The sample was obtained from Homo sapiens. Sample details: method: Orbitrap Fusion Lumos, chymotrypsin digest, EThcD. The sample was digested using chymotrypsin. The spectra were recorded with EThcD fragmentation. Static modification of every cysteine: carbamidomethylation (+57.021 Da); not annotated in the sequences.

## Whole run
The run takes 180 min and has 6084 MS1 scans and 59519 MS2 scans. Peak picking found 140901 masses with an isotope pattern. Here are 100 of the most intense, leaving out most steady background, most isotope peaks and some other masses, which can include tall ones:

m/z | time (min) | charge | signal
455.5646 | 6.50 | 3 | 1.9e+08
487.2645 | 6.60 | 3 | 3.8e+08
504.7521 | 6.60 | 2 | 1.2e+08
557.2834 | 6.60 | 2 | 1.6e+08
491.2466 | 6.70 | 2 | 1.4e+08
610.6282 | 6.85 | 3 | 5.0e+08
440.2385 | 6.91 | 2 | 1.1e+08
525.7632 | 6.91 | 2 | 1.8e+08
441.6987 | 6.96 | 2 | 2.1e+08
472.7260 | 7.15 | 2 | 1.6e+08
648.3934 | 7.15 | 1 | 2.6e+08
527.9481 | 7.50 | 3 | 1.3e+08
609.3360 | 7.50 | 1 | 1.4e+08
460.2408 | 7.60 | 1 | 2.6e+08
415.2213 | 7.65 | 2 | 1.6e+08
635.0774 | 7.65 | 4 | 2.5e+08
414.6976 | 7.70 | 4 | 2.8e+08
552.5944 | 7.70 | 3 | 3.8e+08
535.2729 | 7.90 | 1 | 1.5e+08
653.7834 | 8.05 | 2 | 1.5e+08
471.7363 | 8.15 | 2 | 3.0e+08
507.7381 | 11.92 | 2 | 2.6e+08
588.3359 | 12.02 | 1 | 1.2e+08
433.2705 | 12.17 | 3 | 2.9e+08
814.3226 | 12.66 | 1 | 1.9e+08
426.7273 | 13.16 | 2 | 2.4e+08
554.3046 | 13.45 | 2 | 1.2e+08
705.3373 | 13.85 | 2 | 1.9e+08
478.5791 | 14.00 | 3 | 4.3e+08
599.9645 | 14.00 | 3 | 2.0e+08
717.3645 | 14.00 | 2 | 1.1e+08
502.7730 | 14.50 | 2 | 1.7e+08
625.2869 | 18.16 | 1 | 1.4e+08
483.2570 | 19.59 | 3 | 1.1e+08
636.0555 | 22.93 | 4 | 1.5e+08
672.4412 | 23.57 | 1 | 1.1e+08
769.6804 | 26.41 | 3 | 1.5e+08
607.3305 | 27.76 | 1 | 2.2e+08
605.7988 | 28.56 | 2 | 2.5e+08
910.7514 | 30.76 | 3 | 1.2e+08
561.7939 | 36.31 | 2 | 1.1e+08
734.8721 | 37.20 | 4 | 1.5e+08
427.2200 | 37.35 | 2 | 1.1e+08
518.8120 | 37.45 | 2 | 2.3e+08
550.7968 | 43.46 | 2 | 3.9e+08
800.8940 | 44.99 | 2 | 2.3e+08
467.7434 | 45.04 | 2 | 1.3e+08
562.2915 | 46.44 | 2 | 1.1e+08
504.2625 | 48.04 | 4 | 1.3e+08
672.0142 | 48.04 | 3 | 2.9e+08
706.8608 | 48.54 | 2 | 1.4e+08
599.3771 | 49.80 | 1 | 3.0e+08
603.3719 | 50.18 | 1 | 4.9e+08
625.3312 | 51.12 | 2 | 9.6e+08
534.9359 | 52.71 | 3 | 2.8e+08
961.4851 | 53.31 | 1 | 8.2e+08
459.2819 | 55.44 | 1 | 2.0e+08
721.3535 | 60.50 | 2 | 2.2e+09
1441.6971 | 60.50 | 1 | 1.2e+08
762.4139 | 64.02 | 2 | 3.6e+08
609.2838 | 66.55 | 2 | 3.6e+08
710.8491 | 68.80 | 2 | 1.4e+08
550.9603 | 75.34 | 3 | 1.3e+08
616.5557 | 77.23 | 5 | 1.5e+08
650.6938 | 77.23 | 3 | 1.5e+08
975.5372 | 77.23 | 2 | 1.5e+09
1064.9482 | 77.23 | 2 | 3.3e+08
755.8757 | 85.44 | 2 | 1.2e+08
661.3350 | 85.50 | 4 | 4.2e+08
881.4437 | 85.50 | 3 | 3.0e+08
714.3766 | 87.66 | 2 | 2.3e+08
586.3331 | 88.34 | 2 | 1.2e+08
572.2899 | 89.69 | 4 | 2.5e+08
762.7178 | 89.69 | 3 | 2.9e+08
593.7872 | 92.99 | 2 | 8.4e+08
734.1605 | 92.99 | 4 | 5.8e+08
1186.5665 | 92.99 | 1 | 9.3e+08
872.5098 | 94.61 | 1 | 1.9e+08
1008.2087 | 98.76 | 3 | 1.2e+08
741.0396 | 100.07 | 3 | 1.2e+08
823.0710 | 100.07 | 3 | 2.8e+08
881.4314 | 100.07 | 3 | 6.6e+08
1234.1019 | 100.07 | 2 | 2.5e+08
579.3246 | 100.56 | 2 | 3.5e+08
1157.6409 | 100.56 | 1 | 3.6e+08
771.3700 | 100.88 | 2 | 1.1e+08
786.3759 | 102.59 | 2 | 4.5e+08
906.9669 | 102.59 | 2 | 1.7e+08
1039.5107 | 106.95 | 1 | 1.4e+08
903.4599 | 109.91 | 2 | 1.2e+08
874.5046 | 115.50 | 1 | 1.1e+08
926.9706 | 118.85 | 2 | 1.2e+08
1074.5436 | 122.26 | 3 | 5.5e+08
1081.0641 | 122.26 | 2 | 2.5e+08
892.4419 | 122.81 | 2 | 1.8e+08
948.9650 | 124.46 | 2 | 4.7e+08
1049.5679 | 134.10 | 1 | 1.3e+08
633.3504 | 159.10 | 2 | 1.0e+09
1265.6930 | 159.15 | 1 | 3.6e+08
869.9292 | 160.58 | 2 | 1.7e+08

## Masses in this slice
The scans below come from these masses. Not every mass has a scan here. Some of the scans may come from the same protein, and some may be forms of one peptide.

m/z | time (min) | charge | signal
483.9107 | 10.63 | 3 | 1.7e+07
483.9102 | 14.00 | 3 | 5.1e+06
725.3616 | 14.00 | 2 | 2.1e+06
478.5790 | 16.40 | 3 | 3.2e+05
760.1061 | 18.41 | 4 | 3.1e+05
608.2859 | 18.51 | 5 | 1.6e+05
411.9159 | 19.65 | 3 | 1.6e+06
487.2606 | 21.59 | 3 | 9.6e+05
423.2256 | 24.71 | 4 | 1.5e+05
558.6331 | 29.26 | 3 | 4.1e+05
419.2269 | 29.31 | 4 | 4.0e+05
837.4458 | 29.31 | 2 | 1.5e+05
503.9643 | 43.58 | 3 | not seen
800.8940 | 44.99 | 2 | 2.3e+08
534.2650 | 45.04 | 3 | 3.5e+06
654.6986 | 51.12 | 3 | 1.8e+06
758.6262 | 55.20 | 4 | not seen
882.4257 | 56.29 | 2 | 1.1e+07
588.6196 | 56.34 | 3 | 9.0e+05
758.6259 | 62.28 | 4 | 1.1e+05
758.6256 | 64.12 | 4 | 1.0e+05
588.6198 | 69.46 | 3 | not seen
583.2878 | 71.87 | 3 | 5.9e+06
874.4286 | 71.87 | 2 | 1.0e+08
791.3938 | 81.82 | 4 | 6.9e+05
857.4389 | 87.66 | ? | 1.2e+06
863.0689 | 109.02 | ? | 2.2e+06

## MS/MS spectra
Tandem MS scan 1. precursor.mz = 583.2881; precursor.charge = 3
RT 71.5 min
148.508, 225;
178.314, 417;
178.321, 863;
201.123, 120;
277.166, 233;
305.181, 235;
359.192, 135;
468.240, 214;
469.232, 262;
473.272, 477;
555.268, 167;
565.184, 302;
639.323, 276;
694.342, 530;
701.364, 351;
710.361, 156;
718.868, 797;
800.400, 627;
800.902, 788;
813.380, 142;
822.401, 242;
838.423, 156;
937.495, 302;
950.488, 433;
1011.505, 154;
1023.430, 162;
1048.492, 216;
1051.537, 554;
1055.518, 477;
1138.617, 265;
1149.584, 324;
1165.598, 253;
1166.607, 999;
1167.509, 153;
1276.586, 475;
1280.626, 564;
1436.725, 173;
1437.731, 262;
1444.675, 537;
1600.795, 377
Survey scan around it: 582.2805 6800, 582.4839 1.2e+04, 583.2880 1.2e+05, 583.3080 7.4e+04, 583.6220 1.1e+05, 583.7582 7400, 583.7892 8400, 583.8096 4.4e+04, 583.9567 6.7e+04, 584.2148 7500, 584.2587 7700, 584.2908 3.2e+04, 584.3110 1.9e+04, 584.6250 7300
Fragment ions:
  639.323 y5
  710.361 y6 +A
  838.423 y7 +Q
  468.240 y8²⁺ +P
  469.232 z3 +RYF
  694.342 z6 +APG
  822.401 z7 +Q
  1048.492 z9 +EP
  1276.586 z11 +MP
  1444.675 z13 +AP
  201.123 b2 +VT
  359.192 b4 +SA
  813.380 b8
  305.181 c3 +VTS
  473.272 c5 +AP
  701.364 c7 +MP
  1055.518 c10 +EPQ
  1280.626 c13 +APG
  1436.725 c14 +R
  718.868 c14²⁺
  800.400 c15²⁺ +Y
  800.902 c15²⁺ 13C
  1437.731 c14 13C
Potential peptides:
* VTSAPMPEPQAPGRYF (99%)

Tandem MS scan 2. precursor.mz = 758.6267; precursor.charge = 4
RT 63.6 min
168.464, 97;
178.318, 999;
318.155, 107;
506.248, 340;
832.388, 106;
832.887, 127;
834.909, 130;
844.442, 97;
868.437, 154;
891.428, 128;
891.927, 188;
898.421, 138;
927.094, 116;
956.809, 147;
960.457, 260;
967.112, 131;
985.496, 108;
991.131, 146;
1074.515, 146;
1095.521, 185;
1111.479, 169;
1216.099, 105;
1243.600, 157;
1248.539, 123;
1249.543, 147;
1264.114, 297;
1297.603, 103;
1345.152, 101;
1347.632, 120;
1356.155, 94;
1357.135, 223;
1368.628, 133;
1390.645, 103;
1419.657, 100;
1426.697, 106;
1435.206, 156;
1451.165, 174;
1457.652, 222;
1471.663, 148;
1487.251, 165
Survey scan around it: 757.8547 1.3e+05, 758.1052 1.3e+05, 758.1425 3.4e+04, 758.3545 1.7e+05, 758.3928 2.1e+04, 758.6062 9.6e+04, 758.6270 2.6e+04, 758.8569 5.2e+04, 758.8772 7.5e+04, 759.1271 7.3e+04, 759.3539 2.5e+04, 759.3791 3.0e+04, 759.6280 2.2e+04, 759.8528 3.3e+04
Fragment ions:
  1297.603 z12
  1264.114 z23²⁺
  956.809 z26³⁺ +QRG
  1347.632 b25²⁺
  506.248 c4
  844.442 c7 +QPL
  868.437 c15²⁺
  1243.600 c22²⁺
  1356.155 c25²⁺ +APG
Potential peptides:
* M[+15.9949]QRGQPLSPEKYVTSAPMPEPQAPGRY (60%)
* another sequence or form (40%)

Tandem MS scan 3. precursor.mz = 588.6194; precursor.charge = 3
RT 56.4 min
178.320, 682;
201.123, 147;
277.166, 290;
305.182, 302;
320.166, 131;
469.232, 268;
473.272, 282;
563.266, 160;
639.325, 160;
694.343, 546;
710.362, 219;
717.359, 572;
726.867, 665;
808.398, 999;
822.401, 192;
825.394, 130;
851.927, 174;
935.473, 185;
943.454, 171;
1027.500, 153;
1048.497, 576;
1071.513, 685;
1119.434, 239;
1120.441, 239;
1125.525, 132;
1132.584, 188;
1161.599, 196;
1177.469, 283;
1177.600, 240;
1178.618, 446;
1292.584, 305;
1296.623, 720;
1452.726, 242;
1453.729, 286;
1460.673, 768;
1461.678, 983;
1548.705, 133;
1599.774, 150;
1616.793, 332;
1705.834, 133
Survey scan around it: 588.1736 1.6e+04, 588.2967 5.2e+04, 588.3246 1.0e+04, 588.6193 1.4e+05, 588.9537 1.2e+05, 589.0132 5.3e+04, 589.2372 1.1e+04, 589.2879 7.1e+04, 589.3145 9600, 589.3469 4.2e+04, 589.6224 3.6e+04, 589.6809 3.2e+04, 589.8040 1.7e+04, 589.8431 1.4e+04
Compared with scan 1, the neutral mass is about 15.99 Da heavier. The peaks in common include scan 1's c3, c5, y5, y6, z3, z6, z7 and z9. Shifted by that mass, divided by the ion's charge: scan 1's c7 to 717.359, c10 to 1071.513, c13 to 1296.623, c14 to 1452.726, c14²⁺ to 726.867.
Fragment ions:
  639.325 y5
  320.166 y5²⁺
  710.362 y6 +A
  935.473 y8 +PQ
  469.232 z3 +RYF
  694.343 z6 +APG
  822.401 z7 +Q
  1048.497 z9 +EP
  1292.584 z11 +M[+15.9949]P
  1460.673 z13 +AP
  201.123 b2 +VT
  1125.525 b11
  305.182 c3 +VTS
  473.272 c5 +AP
  717.359 c7 +M[+15.9949]P
  943.454 c9 +EP
  1071.513 c10 +Q
  1296.623 c13 +APG
  1452.726 c14 +R
  726.867 c14²⁺
  808.398 c15²⁺ +Y
  1461.678 z13+H
  1548.705 z14+H
  1453.729 c14 13C
Potential peptides:
* VTSAPM[+15.9949]PEPQAPGRYF (99%)

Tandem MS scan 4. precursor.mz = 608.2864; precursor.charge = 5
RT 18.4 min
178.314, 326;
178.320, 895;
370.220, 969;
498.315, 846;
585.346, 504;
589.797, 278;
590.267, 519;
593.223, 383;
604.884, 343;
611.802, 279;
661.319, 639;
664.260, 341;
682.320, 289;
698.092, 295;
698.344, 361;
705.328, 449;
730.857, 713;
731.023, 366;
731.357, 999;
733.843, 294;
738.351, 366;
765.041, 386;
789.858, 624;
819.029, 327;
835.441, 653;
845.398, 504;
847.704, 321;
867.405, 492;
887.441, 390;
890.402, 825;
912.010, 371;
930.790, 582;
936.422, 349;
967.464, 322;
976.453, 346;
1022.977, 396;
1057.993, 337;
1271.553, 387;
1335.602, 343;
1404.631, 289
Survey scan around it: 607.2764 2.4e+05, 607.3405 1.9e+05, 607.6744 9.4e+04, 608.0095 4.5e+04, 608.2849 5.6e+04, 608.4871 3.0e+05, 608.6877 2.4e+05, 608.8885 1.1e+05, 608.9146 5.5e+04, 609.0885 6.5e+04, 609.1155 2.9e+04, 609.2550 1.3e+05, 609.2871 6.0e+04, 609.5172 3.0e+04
Fragment ions:
  593.223 y5
  664.260 y6 +A
  661.319 y12²⁺
  976.453 z9
  789.858 z15²⁺
  847.704 z23³⁺
  890.402 z24³⁺ +K
  370.220 c3 +KSH
  498.315 c4 +K
  585.346 c5 +S
  835.441 c7 +YS
  611.802 c10²⁺ +CQV
  730.857 c12²⁺ +TH
  867.405 c15²⁺ +EGS
  967.464 c17²⁺ +TV
  731.023 c19³⁺ +EK
  887.441 c24³⁺
  604.884 prec-NH3⁵⁺
  731.357 c12²⁺ 13C
Potential peptides:
* KSHKSYSCQVTHEGSTVEKTVAPTECS (99%)

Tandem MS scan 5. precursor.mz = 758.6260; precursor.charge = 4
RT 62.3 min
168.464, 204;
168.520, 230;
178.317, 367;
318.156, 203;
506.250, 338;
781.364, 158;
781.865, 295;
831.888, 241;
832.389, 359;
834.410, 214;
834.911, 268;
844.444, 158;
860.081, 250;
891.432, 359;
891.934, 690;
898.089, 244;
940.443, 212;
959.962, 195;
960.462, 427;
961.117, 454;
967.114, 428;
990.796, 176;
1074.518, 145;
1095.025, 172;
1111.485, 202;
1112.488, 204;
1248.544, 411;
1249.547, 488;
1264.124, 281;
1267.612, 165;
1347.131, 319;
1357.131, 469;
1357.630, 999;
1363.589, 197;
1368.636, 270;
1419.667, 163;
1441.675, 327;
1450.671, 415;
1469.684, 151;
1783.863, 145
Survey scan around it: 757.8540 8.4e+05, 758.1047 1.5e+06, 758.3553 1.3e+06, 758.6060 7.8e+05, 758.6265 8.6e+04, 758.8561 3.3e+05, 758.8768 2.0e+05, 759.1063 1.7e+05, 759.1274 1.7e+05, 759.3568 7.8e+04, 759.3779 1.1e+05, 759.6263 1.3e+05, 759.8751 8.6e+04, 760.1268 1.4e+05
Fragment ions:
  1095.025 z20²⁺
  1264.124 z23²⁺ +QPL
  506.250 c4
  844.444 c7 +QPL
Potential peptides:
* M[+15.9949]QRGQPLSPEKYVTSAPMPEPQAPGRY (60%)
* another sequence or form (40%)

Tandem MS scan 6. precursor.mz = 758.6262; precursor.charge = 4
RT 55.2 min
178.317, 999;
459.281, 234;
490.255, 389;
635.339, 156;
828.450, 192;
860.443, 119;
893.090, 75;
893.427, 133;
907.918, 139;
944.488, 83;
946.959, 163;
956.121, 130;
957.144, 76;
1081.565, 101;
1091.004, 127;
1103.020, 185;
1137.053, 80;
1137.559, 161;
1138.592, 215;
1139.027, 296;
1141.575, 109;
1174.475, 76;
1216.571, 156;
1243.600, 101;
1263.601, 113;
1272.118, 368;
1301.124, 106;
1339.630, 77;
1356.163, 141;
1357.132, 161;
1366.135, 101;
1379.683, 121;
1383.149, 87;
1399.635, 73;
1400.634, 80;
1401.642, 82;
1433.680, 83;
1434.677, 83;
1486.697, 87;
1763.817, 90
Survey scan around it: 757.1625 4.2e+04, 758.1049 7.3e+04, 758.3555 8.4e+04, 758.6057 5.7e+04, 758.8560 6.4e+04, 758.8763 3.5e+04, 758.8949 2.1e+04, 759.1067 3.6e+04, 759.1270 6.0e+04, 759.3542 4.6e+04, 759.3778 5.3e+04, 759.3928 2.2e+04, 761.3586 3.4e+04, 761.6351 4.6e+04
Fragment ions:
  1400.634 z13
  1763.817 z16 +YVT
  1103.020 z20²⁺
  1272.118 z23²⁺ +QPL
  490.255 c4
  828.450 c7 +QPL
  1141.575 c10 +SPE
  635.339 c11²⁺ +K
  860.443 c15²⁺
  944.488 c17²⁺ +AP
  1243.600 c22²⁺
  1356.163 c25²⁺ +APG
  1399.635 y13-NH3
  1401.642 z13+H
Potential peptides:
* MQRGQPLSPEKYVTSAPM[+15.9949]PEPQAPGRY (90%)

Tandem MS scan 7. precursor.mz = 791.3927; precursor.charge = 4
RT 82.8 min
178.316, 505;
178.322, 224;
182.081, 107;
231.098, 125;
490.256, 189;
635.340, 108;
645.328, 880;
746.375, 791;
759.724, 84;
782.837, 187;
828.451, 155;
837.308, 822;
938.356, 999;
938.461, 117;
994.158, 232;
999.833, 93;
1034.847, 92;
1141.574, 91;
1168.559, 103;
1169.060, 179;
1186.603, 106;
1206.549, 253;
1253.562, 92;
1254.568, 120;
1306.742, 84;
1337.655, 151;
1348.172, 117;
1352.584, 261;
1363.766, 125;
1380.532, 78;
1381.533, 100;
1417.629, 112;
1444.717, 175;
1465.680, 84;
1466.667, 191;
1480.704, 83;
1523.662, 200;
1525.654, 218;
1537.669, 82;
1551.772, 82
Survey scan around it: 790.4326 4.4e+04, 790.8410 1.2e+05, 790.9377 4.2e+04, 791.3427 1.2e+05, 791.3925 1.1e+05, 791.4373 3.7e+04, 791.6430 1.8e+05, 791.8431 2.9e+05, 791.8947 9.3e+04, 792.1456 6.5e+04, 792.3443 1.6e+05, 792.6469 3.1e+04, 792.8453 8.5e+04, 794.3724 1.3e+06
Relative to scan 6, the neutral mass is about 131.07 Da heavier. Shared peaks include that scan's c4, c7, c10 and c11²⁺. Moved by the same mass, divided by the ion's charge: scan 6's z20²⁺ to 1168.559 (z21²⁺ here), z23²⁺ to 1337.655 (z24²⁺ here).
Fragment ions:
  1168.559 z21²⁺
  1337.655 z24²⁺ +QPL
  999.833 b27³⁺
  490.256 c4
  828.451 c7 +QPL
  1141.574 c10 +SPE
  635.340 c11²⁺ +K
  1348.172 c25²⁺
  1169.060 z21²⁺ 13C
Potential peptides:
* MQRGQPLSPEKYVTSAPMPEPQAPGRYF (60%)
* another sequence or form (40%)

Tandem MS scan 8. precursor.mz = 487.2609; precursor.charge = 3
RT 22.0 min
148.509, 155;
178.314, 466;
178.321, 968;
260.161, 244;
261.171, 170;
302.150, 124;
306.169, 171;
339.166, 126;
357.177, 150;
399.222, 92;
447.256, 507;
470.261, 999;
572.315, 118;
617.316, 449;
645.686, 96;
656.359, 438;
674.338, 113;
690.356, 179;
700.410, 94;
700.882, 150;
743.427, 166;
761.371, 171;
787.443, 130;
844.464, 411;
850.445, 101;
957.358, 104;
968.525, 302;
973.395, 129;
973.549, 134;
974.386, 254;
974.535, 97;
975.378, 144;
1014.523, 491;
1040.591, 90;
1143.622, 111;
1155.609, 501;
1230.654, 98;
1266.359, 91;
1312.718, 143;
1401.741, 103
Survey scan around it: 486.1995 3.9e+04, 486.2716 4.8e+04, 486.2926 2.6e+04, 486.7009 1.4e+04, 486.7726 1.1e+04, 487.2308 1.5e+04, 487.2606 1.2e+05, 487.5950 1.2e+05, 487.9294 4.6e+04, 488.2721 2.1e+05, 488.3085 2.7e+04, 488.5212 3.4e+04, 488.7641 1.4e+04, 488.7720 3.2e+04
Fragment ions:
  690.356 y6
  306.169 z2 +RF
  617.316 z5 +VPD
  674.338 z6 +G
  761.371 z7 +S
  1014.523 z9 +RP
  447.256 c4
  700.410 c6 +RP
  787.443 c7 +S
  844.464 c8 +G
  1040.591 c10 +VP
  1155.609 c11 +D
  656.359 c12²⁺ +R
  1143.622 z10+H
  1230.654 z11+H
Potential peptides:
* DVSKRPSGVPDRF (99%)

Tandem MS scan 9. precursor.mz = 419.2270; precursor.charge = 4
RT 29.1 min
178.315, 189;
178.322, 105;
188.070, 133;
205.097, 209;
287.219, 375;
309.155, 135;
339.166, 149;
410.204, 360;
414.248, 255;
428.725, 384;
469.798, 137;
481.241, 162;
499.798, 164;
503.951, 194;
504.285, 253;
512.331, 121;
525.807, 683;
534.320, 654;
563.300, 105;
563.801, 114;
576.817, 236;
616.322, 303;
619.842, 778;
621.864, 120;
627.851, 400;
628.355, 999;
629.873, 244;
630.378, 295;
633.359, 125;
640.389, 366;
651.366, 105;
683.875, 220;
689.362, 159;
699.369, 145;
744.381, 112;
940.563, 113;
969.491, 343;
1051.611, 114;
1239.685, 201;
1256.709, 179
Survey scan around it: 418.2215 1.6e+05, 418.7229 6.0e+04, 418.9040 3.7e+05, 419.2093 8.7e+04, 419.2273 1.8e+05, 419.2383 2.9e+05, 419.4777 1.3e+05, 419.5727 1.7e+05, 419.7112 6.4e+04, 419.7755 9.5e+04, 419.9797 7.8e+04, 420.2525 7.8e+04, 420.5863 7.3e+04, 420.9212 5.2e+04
Fragment ions:
  627.851 y11²⁺
  651.366 z5
  619.842 z11²⁺
  683.875 z12²⁺ +Q
  309.155 c2 +YQ
  428.725 c7²⁺
  576.817 c10²⁺ +APK
  633.359 c11²⁺ +L
  503.951 c13³⁺ +MI
  1239.685 z11+H
  504.285 c13³⁺ 13C
Potential peptides:
* YQQHPGKAPKLMIY (99%)

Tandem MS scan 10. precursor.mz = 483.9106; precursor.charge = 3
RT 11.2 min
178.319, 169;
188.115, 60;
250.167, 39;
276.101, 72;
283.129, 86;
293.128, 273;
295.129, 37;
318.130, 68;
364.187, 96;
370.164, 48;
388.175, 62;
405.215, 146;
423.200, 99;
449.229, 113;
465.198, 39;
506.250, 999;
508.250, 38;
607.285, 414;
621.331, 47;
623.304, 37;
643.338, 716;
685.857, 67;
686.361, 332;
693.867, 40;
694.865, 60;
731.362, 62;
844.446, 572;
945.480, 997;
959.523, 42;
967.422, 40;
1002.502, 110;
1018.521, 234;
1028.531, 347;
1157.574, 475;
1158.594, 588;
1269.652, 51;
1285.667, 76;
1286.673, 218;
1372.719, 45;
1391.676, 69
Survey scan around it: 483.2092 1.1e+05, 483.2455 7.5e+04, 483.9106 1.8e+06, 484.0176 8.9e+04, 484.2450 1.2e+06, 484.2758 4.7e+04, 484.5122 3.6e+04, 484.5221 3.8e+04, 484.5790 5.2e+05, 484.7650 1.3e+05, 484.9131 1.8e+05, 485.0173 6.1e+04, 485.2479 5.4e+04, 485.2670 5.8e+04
Fragment ions:
  623.304 y5
  1018.521 y9
  423.200 z3 +EKY
  607.285 z5 +SP
  945.480 z8 +QPL
  1002.502 z9 +G
  1158.594 z10 +R
  1286.673 z11 +Q
  276.101 b2 +M[+15.9949]Q
  293.128 c2 +M[+15.9949]Q
  449.229 c3 +R
  506.250 c4 +G
  731.362 c6 +QP
  844.446 c7 +L
  1028.531 c9 +SP
  1157.574 c10 +E
  1285.667 c11 +K
  643.338 c11²⁺
Potential peptides:
* M[+15.9949]QRGQPLSPEKY (99%)

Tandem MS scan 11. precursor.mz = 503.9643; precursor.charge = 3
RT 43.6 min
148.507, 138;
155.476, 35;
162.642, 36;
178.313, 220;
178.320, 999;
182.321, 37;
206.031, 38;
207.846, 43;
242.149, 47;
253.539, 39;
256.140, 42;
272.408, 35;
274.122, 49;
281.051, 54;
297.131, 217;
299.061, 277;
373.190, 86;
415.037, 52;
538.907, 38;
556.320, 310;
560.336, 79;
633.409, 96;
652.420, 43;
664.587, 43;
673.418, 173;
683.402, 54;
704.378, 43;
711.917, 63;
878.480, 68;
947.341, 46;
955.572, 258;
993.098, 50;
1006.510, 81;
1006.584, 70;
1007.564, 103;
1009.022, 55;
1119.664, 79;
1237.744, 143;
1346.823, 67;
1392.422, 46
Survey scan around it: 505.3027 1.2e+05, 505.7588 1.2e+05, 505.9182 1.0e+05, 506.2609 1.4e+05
Fragment ions:
  633.409 z5
  955.572 z8 +QPP
  1237.744 z11 +KPG
  683.402 z12²⁺ +Q
  556.320 c5
  878.480 c8 +QPP
  1006.584 c9 +K
  1119.664 c10 +L
  560.336 c10²⁺
  673.418 c12²⁺ +LI
Potential peptides:
* QQKPGQPPKLLIY (99%)

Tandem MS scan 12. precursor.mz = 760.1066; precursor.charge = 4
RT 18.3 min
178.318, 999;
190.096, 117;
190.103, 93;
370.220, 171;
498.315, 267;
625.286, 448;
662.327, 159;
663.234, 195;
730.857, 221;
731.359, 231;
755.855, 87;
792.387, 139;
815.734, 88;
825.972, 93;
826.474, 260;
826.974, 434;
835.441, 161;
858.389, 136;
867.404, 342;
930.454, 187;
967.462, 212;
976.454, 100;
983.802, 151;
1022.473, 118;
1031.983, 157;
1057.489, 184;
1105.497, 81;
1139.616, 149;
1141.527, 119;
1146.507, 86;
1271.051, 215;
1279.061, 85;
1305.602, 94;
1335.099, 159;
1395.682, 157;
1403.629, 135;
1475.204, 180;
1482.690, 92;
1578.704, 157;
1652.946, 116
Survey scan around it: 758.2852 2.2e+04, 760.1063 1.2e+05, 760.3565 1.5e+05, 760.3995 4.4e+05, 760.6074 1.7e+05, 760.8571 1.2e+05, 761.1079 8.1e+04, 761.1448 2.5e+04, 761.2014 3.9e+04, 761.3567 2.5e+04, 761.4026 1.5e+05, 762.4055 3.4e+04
Same neutral mass as scan 4, at another charge and at about the same time. The peaks in common include that scan's c3, c4, c7, c12²⁺, c15²⁺, c17²⁺ and z9.
Fragment ions:
  1279.061 y23²⁺
  976.454 z9
  1105.497 z10 +E
  1305.602 z12 +TV
  1578.704 z15 +EGS
  858.389 z16²⁺ +H
  1022.473 z19²⁺ +QVT
  1271.051 z23²⁺
  1335.099 z24²⁺ +K
  1403.629 z25²⁺ +H
  815.734 b22³⁺
  370.220 c3 +KSH
  498.315 c4 +K
  835.441 c7 +SYS
  662.327 c11²⁺
  730.857 c12²⁺ +H
  867.404 c15²⁺ +EGS
  967.462 c17²⁺ +TV
  1031.983 c18²⁺ +E
  930.454 c25³⁺
  1475.204 c26²⁺ +C
  983.802 c26³⁺
  755.855 prec-NH3⁴⁺
  731.359 c12²⁺ 13C
Potential peptides:
* KSHKSYSCQVTHEGSTVEKTVAPTECS (99%)

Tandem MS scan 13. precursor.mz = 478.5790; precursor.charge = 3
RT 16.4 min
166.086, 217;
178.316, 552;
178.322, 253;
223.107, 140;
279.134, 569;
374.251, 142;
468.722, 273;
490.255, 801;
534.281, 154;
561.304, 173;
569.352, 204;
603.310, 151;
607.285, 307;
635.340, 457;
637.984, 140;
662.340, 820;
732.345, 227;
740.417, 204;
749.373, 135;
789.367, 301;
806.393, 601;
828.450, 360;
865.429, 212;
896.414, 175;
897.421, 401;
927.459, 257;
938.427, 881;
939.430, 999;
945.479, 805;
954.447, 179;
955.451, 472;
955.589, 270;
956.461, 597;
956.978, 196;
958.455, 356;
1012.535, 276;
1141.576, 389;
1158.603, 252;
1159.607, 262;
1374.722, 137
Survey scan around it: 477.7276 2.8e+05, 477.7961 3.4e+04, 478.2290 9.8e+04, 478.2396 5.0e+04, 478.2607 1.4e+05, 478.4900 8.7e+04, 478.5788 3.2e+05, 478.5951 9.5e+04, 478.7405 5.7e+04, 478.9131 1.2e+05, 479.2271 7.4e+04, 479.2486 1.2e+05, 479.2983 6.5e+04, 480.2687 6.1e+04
Relative to scan 10, this peptide measures about 15.99 Da lighter. The peaks in common include that scan's z5, z8 and z10. Shifted by that mass, divided by the ion's charge: that scan's c4 to 490.255, c7 to 828.450, c9 to 1012.535, c10 to 1141.576, c11²⁺ to 635.340.
Fragment ions:
  607.285 z5
  945.479 z8 +QPL
  1158.603 z10 +RG
  490.255 c4
  828.450 c7 +QPL
  1012.535 c9 +SP
  1141.576 c10 +E
  635.340 c11²⁺ +K
  1159.607 z10+H
Potential peptides:
* MQRGQPLSPEKY (99%)

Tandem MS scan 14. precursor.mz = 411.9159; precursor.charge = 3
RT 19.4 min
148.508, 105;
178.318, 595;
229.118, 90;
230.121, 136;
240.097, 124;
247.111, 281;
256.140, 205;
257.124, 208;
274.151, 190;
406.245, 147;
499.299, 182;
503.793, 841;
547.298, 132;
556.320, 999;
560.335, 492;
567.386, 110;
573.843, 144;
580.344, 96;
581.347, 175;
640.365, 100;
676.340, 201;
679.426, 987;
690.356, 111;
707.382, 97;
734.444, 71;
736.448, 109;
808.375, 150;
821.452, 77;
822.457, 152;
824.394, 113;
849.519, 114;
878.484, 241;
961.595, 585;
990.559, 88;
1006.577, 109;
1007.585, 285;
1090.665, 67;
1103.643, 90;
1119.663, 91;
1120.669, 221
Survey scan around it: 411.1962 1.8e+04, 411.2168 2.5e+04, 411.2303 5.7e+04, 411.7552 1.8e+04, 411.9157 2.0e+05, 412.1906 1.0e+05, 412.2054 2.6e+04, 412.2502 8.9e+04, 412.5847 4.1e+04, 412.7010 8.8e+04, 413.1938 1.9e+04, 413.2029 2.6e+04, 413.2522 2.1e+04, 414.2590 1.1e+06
Relative to scan 11, this peptide measures about 276.15 Da lighter. Shared peaks include that scan's c5, c8, c9, c10 and c10²⁺. Moved by the same mass: that scan's z8 to 679.426 (z6 here), z11 to 961.595 (z9 here).
Fragment ions:
  567.386 y5
  849.519 y8 +PGQ
  679.426 z6
  736.448 z7 +G
  961.595 z9 +KP
  257.124 b2 +QQ
  274.151 c2 +QQ
  499.299 c4 +KP
  556.320 c5 +G
  878.484 c8 +QPP
  1006.577 c9 +K
  503.793 c9²⁺
  1119.663 c10 +L
  560.335 c10²⁺
  1090.665 z10+H
  240.097 b2-NH3
Potential peptides:
* QQKPGQPPKLL (99%)

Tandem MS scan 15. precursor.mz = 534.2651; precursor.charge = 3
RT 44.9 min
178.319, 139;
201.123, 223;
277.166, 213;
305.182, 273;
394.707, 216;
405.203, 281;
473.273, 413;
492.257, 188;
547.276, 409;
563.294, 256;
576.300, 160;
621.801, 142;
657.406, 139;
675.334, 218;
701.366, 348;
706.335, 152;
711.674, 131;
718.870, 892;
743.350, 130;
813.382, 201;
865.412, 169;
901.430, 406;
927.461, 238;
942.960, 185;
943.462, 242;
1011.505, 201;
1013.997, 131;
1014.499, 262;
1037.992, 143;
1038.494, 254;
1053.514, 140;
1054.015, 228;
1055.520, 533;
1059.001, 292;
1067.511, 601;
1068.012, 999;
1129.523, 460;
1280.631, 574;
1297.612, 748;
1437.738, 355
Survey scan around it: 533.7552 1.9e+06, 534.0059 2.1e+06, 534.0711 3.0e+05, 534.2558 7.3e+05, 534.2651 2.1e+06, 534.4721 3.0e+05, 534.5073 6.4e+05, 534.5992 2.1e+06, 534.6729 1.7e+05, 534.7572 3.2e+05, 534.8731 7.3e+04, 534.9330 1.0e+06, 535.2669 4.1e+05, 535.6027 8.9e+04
Compared with scan 1, this peptide measures about 147.07 Da lighter. The peaks in common include scan 1's b2, b8, c3, c5, c7, c10, c13 and c14²⁺. Shifted by that mass, divided by the ion's charge: scan 1's y5 to 492.257 (y4 here), y6 to 563.294 (y5 here), y8²⁺ to 394.707 (y7²⁺ here), z6 to 547.276 (z5 here), z7 to 675.334 (z6 here).
Fragment ions:
  492.257 y4
  563.294 y5 +A
  394.707 y7²⁺ +PQ
  1014.499 y9 +PE
  621.801 y11²⁺ +PM
  547.276 z5
  675.334 z6 +Q
  901.430 z8 +EP
  1129.523 z10 +MP
  1297.612 z12 +AP
  743.350 z14²⁺ +TS
  201.123 b2 +VT
  813.382 b8
  1038.494 b10 +PQ
  305.182 c3 +VTS
  473.273 c5 +AP
  701.366 c7 +MP
  927.461 c9 +EP
  1055.520 c10 +Q
  1280.631 c13 +APG
  718.870 c14²⁺ +R
Potential peptides:
* VTSAPMPEPQAPGRY (99%)

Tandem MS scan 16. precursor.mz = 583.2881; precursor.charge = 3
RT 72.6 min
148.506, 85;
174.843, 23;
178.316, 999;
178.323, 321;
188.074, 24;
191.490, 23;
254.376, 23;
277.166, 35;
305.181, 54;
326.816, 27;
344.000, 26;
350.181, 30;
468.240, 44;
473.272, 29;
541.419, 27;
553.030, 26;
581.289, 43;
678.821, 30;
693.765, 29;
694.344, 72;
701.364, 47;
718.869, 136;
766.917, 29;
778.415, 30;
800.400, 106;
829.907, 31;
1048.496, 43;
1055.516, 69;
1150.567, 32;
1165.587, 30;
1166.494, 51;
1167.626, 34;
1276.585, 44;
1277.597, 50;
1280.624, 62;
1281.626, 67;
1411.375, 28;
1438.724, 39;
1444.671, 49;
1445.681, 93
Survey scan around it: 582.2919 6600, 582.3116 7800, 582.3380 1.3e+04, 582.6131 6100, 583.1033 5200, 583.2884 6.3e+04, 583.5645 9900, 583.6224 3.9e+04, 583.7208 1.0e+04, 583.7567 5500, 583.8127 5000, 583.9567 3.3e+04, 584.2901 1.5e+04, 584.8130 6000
The same precursor as scan 1. Shared peaks include scan 1's c13, c14²⁺, c15²⁺, y8²⁺, z6, z9, z11 and z13.
Fragment ions:
  468.240 y8²⁺
  581.289 y10²⁺ +PE
  694.344 z6
  1048.496 z9 +EPQ
  1276.585 z11 +MP
  1444.671 z13 +AP
  305.181 c3 +VTS
  473.272 c5 +AP
  701.364 c7 +MP
  1055.516 c10 +EPQ
  1280.624 c13 +APG
  718.869 c14²⁺ +R
  800.400 c15²⁺ +Y
  1277.597 z11+H
  1445.681 z13+H
  1281.626 c13 13C
Potential peptides:
* VTSAPMPEPQAPGRYF (99%)

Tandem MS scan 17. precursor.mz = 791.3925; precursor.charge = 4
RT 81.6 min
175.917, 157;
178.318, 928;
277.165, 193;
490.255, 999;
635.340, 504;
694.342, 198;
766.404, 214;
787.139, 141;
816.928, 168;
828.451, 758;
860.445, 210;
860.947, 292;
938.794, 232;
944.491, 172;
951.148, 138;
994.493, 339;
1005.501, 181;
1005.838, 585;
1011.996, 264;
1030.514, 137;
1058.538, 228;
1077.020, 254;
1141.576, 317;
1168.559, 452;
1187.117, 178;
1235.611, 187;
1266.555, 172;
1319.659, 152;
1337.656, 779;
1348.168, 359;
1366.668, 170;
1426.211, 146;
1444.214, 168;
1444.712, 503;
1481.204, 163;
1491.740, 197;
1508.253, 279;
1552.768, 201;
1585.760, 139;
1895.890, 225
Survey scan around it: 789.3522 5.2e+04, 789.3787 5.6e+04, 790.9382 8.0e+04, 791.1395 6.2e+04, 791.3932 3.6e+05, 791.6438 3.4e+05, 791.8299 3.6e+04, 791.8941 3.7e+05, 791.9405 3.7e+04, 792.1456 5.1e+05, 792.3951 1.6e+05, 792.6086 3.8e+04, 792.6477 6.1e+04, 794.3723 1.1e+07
Relative to scan 13, this peptide measures about 1728.83 Da heavier. Recurring here: that scan's c4, c7, c10 and c11²⁺.
Fragment ions:
  694.342 z6
  1011.996 z18²⁺
  1168.559 z21²⁺ +SPE
  1337.656 z24²⁺ +QPL
  1444.214 z26²⁺ +RG
  1508.253 z27²⁺ +Q
  1005.838 z27³⁺
  490.255 c4
  828.451 c7 +QPL
  1141.576 c10 +SPE
  635.340 c11²⁺ +K
  766.404 c13²⁺ +YV
  816.928 c14²⁺ +T
  860.445 c15²⁺ +S
  944.491 c17²⁺ +AP
  1058.538 c19²⁺ +MP
  1235.611 c22²⁺ +EPQ
  1319.659 c24²⁺ +AP
  1348.168 c25²⁺ +G
  1426.211 c26²⁺ +R
  951.148 c26³⁺
  1005.501 c27³⁺ +Y
  1895.890 z17+H
  787.139 prec-NH3⁴⁺
  860.947 c15²⁺ 13C
  1444.712 z26²⁺ 13C
Potential peptides:
* MQRGQPLSPEKYVTSAPMPEPQAPGRYF (99%)

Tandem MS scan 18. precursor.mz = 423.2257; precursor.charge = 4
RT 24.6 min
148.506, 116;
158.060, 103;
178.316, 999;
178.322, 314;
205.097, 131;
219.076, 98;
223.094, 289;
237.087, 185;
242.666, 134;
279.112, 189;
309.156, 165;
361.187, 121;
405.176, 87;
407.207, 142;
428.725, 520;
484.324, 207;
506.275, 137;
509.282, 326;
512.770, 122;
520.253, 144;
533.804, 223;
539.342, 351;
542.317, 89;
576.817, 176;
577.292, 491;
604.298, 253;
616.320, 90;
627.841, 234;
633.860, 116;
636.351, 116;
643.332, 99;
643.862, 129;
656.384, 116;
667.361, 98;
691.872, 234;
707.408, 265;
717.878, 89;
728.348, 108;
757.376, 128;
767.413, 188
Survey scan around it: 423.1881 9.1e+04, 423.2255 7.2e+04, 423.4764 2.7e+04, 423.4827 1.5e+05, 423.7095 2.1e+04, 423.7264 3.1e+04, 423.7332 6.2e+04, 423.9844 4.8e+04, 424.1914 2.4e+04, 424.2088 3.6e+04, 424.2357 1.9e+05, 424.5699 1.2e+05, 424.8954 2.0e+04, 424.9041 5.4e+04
Relative to scan 9, this peptide measures about 15.99 Da heavier. Recurring here: that scan's c2, c7²⁺ and c10²⁺. Shifted by that mass, divided by the ion's charge: that scan's c13³⁺ to 509.282, z5 to 667.361, z11²⁺ to 627.841, z12²⁺ to 691.872.
Fragment ions:
  667.361 z5
  627.841 z11²⁺
  691.872 z12²⁺ +Q
  309.156 c2 +YQ
  728.348 c6
  428.725 c7²⁺ +K
  512.770 c9²⁺ +AP
  576.817 c10²⁺ +K
  509.282 c13³⁺ +LM[+15.9949]I
Potential peptides:
* YQQHPGKAPKLM[+15.9949]IY (99%)

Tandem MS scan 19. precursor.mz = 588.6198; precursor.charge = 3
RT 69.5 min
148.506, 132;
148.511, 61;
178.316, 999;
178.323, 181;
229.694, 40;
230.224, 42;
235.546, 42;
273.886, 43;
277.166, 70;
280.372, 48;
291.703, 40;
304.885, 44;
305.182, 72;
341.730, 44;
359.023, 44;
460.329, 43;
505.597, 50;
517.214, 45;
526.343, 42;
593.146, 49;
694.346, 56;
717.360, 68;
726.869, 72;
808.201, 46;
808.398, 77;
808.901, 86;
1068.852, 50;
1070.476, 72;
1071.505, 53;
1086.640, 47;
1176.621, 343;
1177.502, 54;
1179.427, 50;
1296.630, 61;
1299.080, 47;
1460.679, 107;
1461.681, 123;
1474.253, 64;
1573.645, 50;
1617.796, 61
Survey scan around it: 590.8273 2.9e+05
Same precursor as scan 3, but 13 min later. Recurring here: scan 3's c3, c7, c10, c13, c14²⁺, c15²⁺, z6 and z13.
Fragment ions:
  694.346 z6
  1460.679 z13
  305.182 c3 +VTS
  717.360 c7
  1071.505 c10 +EPQ
  1296.630 c13 +APG
  726.869 c14²⁺ +R
  808.398 c15²⁺ +Y
  1461.681 z13+H
  808.901 c15²⁺ 13C
Potential peptides:
* VTSAPM[+15.9949]PEPQAPGRYF (90%)

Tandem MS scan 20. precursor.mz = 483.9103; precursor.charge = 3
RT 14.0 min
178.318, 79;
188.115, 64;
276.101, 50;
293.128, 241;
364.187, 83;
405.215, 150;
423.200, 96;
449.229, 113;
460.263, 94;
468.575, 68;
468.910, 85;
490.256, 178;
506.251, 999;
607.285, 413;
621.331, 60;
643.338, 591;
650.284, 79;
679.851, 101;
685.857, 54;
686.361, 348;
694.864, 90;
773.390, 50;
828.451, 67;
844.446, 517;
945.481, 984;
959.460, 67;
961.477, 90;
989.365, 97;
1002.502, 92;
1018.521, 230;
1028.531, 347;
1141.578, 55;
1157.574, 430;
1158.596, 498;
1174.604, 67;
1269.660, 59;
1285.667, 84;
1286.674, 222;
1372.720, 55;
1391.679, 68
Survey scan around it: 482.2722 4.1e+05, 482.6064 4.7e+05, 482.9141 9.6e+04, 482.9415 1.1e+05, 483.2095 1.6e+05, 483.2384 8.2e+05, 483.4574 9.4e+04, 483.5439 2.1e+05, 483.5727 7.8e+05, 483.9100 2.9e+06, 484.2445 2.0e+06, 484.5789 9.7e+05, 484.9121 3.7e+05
The same precursor as scan 10, but 3 min later. Shared peaks include that scan's c11, c11²⁺, y9, z3, z5, z8, z9 and z10.
Fragment ions:
  1018.521 y9
  423.200 z3 +EKY
  607.285 z5 +SP
  945.481 z8 +QPL
  1002.502 z9 +G
  1158.596 z10 +R
  276.101 b2 +M[+15.9949]Q
  293.128 c2 +M[+15.9949]Q
  449.229 c3 +R
  506.251 c4 +G
  844.446 c7 +QPL
  1028.531 c9 +SP
  1157.574 c10 +E
  1285.667 c11 +K
  643.338 c11²⁺
Potential peptides:
* M[+15.9949]QRGQPLSPEKY (99%)

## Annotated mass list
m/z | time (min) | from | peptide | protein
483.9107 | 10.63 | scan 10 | M[+15.9949]QRGQPLSPEKY | IGHM
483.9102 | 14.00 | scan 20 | M[+15.9949]QRGQPLSPEKY | IGHM
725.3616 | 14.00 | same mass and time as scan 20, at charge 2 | M[+15.9949]QRGQPLSPEKY | IGHM
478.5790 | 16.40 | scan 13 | MQRGQPLSPEKY | IGHM
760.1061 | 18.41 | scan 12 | KSHKSYSCQVTHEGSTVEKTVAPTECS | IGLC3
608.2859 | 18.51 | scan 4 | KSHKSYSCQVTHEGSTVEKTVAPTECS | IGLC3
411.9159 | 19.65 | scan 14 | QQKPGQPPKLL | IGKV4-1
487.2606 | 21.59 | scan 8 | DVSKRPSGVPDRF | IGLV2-11
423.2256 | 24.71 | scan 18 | YQQHPGKAPKLM[+15.9949]IY | IGLV2-11 (or a close relative)
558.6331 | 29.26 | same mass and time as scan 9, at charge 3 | YQQHPGKAPKLMIY | IGLV2-11 (or a close relative)
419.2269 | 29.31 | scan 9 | YQQHPGKAPKLMIY | IGLV2-11 (or a close relative)
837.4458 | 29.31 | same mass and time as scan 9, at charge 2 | YQQHPGKAPKLMIY | IGLV2-11 (or a close relative)
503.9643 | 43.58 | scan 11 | QQKPGQPPKLLIY | IGKV4-1
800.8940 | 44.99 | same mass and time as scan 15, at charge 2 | VTSAPMPEPQAPGRY | IGHM (or a close relative)
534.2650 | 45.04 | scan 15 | VTSAPMPEPQAPGRY | IGHM (or a close relative)
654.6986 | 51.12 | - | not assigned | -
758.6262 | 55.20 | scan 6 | MQRGQPLSPEKYVTSAPM[+15.9949]PEPQAPGRY | IGHM
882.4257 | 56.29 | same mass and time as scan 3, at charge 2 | VTSAPM[+15.9949]PEPQAPGRYF | IGHM (or a close relative)
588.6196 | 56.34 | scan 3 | VTSAPM[+15.9949]PEPQAPGRYF | IGHM (or a close relative)
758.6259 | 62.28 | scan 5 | M[+15.9949]QRGQPLSPEKYVTSAPMPEPQAPGRY (uncertain) | IGHM, if the peptide is right
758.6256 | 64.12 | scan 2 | M[+15.9949]QRGQPLSPEKYVTSAPMPEPQAPGRY (uncertain) | IGHM, if the peptide is right
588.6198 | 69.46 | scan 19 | VTSAPM[+15.9949]PEPQAPGRYF | IGHM (or a close relative)
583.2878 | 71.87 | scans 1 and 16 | VTSAPMPEPQAPGRYF | IGHM (or a close relative)
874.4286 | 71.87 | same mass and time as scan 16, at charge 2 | VTSAPMPEPQAPGRYF | IGHM (or a close relative)
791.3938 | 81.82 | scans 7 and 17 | MQRGQPLSPEKYVTSAPMPEPQAPGRYF | IGHM
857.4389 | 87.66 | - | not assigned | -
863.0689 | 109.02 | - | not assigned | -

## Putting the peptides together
- Scans 1, 3, 6, 10, 13, 15, 16, 17, 19 and 20: 5 peptides of Immunoglobulin heavy constant mu (IGHM, P01871). These scans cover residues 366-393 of its 474 residues. 2 of the peptides could also come from a close relative. Scans 2, 5 and 7 may belong here too.
- Scans 8, 9 and 18: 2 peptides of Immunoglobulin lambda variable 2-11 (IGLV2-11, P01706). These scans cover residues 57-83 of its 119 residues. 1 of the peptides could also come from a close relative.
- Scans 11 and 14: 2 peptides of Immunoglobulin kappa variable 4-1 (IGKV4-1, P06312). These scans cover residues 63-75 of its 121 residues.